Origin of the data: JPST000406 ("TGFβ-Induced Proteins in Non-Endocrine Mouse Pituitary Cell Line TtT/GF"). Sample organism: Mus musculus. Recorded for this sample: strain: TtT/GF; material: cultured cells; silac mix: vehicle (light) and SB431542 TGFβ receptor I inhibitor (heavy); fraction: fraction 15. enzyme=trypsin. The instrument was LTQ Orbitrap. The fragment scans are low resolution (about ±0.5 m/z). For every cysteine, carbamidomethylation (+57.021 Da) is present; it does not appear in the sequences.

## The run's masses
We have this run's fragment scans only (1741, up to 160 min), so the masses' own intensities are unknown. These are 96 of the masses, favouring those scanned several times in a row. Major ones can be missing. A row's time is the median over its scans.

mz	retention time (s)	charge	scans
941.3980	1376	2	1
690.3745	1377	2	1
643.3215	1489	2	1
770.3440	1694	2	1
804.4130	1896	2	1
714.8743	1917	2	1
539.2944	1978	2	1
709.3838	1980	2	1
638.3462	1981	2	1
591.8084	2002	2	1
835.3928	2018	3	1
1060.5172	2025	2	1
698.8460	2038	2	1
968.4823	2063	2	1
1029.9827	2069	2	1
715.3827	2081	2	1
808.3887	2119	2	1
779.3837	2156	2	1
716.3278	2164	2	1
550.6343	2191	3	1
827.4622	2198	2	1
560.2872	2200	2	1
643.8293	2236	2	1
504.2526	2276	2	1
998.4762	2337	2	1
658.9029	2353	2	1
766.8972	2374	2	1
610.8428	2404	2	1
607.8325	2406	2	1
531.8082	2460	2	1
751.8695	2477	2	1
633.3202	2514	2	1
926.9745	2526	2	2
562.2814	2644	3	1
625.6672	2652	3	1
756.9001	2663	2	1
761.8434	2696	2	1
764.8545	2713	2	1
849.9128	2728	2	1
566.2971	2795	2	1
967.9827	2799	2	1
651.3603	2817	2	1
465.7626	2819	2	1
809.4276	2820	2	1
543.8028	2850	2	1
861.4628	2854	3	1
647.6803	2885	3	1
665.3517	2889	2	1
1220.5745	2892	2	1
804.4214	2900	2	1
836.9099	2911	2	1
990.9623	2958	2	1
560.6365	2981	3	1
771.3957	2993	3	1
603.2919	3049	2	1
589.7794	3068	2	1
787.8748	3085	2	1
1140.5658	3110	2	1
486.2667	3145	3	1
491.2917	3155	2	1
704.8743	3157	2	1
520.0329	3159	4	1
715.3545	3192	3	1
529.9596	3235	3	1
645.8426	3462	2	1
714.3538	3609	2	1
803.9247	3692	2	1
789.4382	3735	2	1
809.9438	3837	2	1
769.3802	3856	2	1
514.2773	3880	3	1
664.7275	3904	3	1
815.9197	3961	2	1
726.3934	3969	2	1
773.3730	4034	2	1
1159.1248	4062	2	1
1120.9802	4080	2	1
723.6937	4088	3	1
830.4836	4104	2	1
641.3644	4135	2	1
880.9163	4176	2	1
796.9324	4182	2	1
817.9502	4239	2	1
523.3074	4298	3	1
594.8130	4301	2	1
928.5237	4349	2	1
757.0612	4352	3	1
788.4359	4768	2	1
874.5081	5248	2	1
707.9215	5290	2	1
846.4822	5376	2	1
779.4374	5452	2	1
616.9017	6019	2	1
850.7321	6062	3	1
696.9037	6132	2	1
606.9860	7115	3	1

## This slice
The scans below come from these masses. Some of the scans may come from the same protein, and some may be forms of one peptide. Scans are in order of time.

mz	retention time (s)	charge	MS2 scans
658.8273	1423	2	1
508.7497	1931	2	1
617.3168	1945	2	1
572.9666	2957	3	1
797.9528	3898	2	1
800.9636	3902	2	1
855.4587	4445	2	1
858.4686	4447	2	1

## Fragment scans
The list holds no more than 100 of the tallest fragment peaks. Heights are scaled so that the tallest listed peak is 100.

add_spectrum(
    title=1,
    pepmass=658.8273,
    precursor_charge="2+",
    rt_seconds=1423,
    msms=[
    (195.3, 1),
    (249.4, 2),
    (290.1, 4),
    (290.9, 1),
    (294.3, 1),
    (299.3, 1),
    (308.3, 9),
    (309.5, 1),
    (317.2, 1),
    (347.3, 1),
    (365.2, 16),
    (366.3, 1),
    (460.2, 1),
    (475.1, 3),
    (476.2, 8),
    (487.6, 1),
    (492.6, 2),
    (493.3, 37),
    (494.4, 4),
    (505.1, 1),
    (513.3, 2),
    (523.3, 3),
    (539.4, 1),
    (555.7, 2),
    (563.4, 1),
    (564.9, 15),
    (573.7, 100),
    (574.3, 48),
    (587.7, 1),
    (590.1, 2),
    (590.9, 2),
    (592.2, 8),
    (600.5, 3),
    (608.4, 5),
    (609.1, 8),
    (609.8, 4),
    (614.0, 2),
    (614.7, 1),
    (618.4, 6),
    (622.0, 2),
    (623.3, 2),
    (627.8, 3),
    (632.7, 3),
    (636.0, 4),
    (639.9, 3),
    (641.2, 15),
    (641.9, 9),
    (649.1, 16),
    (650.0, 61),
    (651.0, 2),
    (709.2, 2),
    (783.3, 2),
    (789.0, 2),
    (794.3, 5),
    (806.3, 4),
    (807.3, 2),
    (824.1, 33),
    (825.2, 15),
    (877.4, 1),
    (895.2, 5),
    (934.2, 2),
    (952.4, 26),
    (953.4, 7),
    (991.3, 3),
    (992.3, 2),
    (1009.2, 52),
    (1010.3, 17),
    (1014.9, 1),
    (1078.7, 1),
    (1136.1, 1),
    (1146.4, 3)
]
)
What it could be:
1. VAHGGTWDQPSR[+6.0201] [near certain, 99%]
Peaks accounted for: b3-H2O 290.1, b3 308.3, y3 or b4 365.2, y4-NH3 476.2, y4 493.3, y4 isotope 494.4, b6 523.3, y10-H2O(2+) 564.9, y10(2+) 573.7, y5 608.4, precursor-H2O(2+) 650.0, b7 709.2, y6 794.3, b8-H2O 806.3, b8-H2O isotope 807.3, b8 824.1, b8 isotope 825.2, y7 895.2, y8 or b9 952.4, y9 1009.2, y9 isotope 1010.3, y10 1146.4

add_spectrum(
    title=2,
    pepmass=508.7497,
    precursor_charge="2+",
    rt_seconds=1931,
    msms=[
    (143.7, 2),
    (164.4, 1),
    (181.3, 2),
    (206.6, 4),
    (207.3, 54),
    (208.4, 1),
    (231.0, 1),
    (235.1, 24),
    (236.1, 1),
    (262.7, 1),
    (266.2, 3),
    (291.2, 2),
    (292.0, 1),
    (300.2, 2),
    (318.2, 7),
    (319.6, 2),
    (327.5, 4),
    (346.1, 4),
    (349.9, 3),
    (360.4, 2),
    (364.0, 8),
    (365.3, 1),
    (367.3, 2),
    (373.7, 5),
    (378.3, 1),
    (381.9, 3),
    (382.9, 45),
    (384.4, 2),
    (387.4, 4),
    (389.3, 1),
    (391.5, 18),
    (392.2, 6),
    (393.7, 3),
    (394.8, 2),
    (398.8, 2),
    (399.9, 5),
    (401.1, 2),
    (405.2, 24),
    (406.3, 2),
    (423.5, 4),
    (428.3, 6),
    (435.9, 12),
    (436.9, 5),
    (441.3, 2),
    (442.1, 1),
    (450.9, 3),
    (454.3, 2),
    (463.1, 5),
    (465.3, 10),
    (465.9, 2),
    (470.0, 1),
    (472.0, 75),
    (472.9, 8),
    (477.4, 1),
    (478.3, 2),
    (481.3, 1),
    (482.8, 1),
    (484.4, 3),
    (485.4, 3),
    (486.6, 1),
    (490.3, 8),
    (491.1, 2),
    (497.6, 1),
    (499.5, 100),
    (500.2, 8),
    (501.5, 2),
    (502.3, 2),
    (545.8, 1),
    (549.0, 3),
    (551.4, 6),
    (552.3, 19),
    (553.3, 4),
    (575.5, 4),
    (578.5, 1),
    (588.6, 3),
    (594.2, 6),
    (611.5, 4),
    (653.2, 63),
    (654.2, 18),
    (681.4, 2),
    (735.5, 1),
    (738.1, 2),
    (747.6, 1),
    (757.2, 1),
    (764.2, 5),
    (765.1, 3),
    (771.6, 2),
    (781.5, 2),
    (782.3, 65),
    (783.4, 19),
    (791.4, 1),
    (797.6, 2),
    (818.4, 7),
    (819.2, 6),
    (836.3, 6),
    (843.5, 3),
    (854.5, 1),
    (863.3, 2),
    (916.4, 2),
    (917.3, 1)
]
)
What it could be:
1. SFETFSHR[+6.0201] [near certain, 99%]
Peaks accounted for: y1 181.3, a2 207.3, b2 235.1, y2-H2O 300.2, y2 318.2, b3-H2O 346.1, b3 364.0, y6-H2O(2+) 382.9, y6(2+) 391.5, y3 405.2, y3 isotope 406.3, b4 465.3, precursor-H2O(2+) 499.5, y4 552.3, y4 isotope 553.3, b5-H2O 594.2, y5 653.2, y5 isotope 654.2, y6 782.3, y6 isotope 783.4, b7-H2O 818.4, b7 836.3

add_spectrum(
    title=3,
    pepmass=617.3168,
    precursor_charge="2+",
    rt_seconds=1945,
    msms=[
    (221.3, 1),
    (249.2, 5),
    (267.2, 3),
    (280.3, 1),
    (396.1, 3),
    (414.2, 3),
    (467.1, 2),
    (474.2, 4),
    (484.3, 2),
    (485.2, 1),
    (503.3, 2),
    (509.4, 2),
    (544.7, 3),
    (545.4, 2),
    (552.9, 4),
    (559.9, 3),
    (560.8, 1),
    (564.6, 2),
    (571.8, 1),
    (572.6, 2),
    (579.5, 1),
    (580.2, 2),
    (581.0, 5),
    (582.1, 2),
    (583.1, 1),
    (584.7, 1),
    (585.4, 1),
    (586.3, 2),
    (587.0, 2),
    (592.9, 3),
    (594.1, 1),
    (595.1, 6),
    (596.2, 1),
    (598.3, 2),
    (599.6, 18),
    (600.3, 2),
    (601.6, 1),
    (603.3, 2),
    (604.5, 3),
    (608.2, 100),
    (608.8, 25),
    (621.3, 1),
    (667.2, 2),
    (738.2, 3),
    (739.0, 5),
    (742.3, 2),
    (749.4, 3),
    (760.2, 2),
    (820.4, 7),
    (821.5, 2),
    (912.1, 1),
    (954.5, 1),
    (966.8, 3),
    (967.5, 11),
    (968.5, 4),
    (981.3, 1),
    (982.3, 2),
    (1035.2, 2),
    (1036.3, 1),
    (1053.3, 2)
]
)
What it could be:
1. EHFAQFGHVR[+6.0201] [near certain, 99%]
Peaks accounted for: b3-H2O 396.1, b3 414.2, b4-H2O 467.1, y4 474.2, y9(2+) 552.9, precursor-H2O(2+) 608.2, b6-H2O 742.3, y6 749.4, y7 820.4, y7 isotope 821.5, y8 967.5, y8 isotope 968.5

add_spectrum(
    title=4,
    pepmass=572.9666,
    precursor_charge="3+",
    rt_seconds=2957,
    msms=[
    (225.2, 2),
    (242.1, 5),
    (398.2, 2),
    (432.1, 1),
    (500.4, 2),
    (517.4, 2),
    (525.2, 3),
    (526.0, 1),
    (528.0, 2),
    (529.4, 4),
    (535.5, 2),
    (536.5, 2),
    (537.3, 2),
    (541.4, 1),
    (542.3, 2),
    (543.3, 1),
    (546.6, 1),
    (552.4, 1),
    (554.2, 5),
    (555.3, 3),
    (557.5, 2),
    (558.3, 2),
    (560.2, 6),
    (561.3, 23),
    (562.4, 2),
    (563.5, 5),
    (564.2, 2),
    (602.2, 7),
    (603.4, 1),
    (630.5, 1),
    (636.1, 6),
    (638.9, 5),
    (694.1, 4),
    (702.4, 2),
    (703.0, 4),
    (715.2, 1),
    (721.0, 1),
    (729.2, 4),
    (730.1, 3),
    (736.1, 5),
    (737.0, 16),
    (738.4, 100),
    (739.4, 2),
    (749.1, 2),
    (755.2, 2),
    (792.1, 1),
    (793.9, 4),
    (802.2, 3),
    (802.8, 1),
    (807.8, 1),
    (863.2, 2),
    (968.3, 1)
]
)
What it could be:
1. LQAQQDAVNIVCHSK[+6.0201] [near certain, 99%]
Peaks accounted for: b2-NH3 225.2, b2 242.1, y9(2+) 517.4, y5 636.1, y11(2+) 638.9, y12(2+) 703.0, y13(2+) 738.4

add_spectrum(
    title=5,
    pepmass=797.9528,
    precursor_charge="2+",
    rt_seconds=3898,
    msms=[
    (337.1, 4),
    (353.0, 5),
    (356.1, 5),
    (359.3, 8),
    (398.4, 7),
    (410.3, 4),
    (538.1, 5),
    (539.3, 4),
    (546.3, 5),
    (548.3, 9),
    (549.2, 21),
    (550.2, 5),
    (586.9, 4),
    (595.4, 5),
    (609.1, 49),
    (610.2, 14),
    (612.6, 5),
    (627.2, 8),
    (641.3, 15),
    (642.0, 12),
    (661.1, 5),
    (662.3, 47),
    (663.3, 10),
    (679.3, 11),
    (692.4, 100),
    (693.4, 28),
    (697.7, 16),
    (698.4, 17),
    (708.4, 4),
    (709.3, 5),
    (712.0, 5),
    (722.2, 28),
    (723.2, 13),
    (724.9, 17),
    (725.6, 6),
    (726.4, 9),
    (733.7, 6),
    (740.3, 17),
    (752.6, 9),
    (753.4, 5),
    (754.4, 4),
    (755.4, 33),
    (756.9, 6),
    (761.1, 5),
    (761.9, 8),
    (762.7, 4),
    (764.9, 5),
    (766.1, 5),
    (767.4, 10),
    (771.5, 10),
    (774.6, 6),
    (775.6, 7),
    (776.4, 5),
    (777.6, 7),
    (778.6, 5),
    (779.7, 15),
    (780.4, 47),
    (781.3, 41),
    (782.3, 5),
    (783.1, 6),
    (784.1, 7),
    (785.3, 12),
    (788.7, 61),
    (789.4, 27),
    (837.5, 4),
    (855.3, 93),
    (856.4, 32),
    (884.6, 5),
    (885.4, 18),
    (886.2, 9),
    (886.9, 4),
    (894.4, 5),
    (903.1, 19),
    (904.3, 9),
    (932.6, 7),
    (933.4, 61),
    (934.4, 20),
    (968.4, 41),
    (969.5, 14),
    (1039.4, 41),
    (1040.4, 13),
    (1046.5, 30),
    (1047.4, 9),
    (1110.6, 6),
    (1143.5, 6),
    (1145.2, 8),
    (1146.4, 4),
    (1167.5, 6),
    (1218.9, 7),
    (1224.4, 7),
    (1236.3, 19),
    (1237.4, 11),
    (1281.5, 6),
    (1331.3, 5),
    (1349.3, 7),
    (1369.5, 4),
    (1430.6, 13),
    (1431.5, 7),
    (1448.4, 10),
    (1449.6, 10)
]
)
What it could be:
1. EALGGQALYPHVLVK [near certain, 99%]
Peaks accounted for: b4-H2O 353.0, y3 359.3, b6-H2O 538.1, y5 595.4, b7-H2O 609.1, b7-H2O isotope 610.2, y11(2+) 612.6, b7 627.2, y12(2+) 641.3, y6 692.4, y6 isotope 693.4, y13(2+) 697.7, b8-H2O 722.2, b8 740.3, precursor-H2O(2+) 788.7, y7 855.3, y7 isotope 856.4, b9-H2O 885.4, b9 903.1, b9 isotope 904.3, y8 968.4, y8 isotope 969.5, y9 1039.4, y9 isotope 1040.4, y10 1167.5, y11 1224.4, b12 1236.3, b12 isotope 1237.4, y12 1281.5, b14-H2O 1430.6, b14 1448.4

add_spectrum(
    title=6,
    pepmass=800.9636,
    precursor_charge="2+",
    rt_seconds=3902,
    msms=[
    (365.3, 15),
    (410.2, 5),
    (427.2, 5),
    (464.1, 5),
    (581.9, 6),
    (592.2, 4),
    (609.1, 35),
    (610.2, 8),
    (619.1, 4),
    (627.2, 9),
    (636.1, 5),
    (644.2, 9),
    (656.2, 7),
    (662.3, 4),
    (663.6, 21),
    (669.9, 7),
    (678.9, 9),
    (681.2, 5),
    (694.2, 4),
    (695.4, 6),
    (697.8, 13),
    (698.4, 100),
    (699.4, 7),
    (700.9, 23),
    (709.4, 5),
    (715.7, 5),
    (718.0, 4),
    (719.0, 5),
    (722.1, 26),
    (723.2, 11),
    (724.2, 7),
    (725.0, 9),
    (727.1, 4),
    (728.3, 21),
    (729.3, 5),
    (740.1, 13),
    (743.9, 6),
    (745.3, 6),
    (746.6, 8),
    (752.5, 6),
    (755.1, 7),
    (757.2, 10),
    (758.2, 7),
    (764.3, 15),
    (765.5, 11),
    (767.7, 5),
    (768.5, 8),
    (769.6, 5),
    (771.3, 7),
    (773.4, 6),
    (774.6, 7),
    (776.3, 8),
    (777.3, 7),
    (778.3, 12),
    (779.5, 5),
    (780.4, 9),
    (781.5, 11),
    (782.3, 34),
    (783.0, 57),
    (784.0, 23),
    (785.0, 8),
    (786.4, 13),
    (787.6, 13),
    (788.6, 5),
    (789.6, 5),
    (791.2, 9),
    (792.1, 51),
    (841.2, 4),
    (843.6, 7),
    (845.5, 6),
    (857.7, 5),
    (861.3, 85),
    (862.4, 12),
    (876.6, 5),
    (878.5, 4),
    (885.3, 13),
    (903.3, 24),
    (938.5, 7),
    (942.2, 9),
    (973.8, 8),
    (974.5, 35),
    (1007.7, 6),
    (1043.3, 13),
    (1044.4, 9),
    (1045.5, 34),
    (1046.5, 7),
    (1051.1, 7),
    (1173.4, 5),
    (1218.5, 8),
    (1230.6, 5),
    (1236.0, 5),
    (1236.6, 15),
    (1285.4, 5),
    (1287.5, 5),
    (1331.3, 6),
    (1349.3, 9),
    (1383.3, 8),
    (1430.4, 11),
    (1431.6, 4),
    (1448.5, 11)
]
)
Against scan 5, the neutral mass is about 6.02 Da heavier. Shared peaks include that scan's b7, b8, b9, b12 and b14. Moved by the same mass: scan 5's y3 to 365.3, y6 to 698.4, y7 to 861.3, y8 to 974.5, y9 to 1045.5.
What it could be:
1. EALGGQALYPHVLVK[+6.0201] [near certain, 99%]
Peaks accounted for: y3 365.3, b5-H2O 410.2, y4 464.1, b7-H2O 609.1, b7 627.2, y12(2+) 644.2, y6 698.4, y6 isotope 699.4, y13(2+) 700.9, b8-H2O 722.1, b8-H2O isotope 723.2, b14(2+) 725.0, b8 740.1, precursor-H2O(2+) 792.1, y7 861.3, y7 isotope 862.4, b9-H2O 885.3, b9 903.3, y8 974.5, y9 1045.5, y9 isotope 1046.5, b12-H2O 1218.5, y11 1230.6, b12 1236.6, y12 1287.5, b14 1448.5

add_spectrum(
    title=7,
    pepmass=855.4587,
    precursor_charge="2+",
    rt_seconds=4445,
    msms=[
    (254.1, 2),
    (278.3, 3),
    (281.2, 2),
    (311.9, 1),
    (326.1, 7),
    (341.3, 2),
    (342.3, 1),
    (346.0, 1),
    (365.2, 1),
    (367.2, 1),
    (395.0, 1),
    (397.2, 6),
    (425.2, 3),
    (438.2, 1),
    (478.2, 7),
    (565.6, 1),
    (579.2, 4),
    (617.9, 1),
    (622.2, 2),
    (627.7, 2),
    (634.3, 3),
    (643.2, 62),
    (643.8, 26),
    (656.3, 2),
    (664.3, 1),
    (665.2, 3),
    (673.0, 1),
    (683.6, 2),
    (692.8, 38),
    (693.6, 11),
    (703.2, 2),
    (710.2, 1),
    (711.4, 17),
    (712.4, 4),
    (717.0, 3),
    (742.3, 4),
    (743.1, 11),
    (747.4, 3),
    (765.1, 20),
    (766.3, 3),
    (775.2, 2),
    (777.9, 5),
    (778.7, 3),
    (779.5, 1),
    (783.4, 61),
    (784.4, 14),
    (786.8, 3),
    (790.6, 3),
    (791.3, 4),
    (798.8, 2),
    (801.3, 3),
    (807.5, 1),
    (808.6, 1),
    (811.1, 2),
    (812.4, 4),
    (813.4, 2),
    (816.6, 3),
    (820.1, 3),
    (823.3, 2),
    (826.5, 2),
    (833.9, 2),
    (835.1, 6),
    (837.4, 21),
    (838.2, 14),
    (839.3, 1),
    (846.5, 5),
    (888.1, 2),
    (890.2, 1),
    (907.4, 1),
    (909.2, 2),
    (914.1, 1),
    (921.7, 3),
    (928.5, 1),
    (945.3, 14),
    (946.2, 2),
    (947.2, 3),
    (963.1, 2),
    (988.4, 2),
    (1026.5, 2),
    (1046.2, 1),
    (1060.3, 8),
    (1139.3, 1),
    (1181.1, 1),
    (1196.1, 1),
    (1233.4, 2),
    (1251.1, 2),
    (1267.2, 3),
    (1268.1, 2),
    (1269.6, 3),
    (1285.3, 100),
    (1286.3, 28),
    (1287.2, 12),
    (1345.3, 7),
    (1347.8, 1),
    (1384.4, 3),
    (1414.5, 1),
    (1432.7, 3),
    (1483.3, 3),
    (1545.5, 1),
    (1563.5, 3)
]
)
What it could be:
1. LLVVPQDGSHWLSMK [near certain, 99%]
Peaks accounted for: b3 326.1, a4 397.2, b4 425.2, y4 478.2, y11(2+) 643.2, y12(2+) 692.8, y13(2+) 742.3, b7-H2O 747.4, b7 765.1, b7 isotope 766.3, y14(2+) 798.8, y6 801.3, precursor-H2O(2+) 846.5, y8 945.3, y8 isotope 946.2, y9 1060.3, y11 1285.3, y11 isotope 1286.3, y12 1384.4, b13 1432.7, b14 1563.5

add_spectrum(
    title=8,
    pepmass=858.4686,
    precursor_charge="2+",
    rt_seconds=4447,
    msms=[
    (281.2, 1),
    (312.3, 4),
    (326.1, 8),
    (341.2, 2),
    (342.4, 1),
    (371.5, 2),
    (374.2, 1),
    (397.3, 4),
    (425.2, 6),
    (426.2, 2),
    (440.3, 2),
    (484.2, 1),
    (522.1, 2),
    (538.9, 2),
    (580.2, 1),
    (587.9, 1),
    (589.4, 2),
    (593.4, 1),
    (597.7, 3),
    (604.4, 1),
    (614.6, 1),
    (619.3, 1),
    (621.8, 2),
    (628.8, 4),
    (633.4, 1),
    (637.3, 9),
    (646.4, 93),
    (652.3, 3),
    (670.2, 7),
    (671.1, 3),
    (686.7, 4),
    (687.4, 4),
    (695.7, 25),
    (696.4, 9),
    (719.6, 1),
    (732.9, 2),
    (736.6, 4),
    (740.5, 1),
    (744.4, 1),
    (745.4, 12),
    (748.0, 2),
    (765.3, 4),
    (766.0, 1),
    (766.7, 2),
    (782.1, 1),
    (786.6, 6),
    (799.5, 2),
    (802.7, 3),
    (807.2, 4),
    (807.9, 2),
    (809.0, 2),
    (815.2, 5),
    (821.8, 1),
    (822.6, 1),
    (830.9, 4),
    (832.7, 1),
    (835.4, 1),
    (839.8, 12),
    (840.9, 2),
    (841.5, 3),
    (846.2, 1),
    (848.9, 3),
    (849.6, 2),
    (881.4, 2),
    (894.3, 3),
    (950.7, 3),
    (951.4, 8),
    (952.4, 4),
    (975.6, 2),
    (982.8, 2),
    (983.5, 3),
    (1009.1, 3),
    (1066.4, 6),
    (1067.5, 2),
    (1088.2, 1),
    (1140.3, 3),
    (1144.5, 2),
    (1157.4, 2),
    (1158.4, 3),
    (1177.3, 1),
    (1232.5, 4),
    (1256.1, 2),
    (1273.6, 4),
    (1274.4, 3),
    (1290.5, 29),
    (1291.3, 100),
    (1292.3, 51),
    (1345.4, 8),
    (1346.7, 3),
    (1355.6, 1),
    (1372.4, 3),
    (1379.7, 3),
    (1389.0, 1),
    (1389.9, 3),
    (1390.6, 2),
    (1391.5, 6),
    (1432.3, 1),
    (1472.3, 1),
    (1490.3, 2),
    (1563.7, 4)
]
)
Against scan 7, the neutral mass is about 6.02 Da heavier. The peaks in common include that scan's b3, b4, b7 and b14. Moved by the same mass, divided by the ion's charge: scan 7's y6 to 807.2, y8 to 951.4, y9 to 1066.4, y11 to 1291.3, y11(2+) to 646.4.
What it could be:
1. LLVVPQDGSHWLSMK[+6.0201] [near certain, 99%]
Peaks accounted for: b3 326.1, a4 397.3, b4 425.2, b4 isotope 426.2, y10(2+) 597.7, y11-H2O(2+) 637.3, y11(2+) 646.4, y5-H2O 652.3, y5 670.2, y5 isotope 671.1, y12-H2O(2+) 686.7, y12(2+) 695.7, y13(2+) 745.4, b7 765.3, y6 807.2, y7 894.3, y8 951.4, y8 isotope 952.4, y9 1066.4, y9 isotope 1067.5, b11 1232.5, y11-H2O 1273.6, y11 1291.3, y11 isotope 1292.3, b12 1345.4, b14 1563.7

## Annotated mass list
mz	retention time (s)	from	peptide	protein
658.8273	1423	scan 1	VAHGGTWDQPSR[+6.0201]	Aldh3a1
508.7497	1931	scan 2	SFETFSHR[+6.0201]	Aldh3a1
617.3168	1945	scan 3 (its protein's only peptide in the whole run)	EHFAQFGHVR[+6.0201]	Slirp (rests on one peptide)
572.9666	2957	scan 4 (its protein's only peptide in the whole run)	LQAQQDAVNIVCHSK[+6.0201]	Psmd4 (rests on one peptide)
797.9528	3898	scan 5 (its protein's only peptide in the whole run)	EALGGQALYPHVLVK	Hnrnpul1 (rests on one peptide)
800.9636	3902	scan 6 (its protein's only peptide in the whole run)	EALGGQALYPHVLVK[+6.0201]	Hnrnpul1 (rests on one peptide)
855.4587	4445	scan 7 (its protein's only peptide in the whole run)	LLVVPQDGSHWLSMK	Ugt1a6 (rests on one peptide)
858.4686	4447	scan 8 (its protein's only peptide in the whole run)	LLVVPQDGSHWLSMK[+6.0201]	Ugt1a6 (rests on one peptide)

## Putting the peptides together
- Scans 1 and 2: 2 peptides of Aldehyde dehydrogenase, dimeric NADP-preferring (Aldh3a1, P47739). These scans cover residues 303-314 and 418-425 of its 453 residues.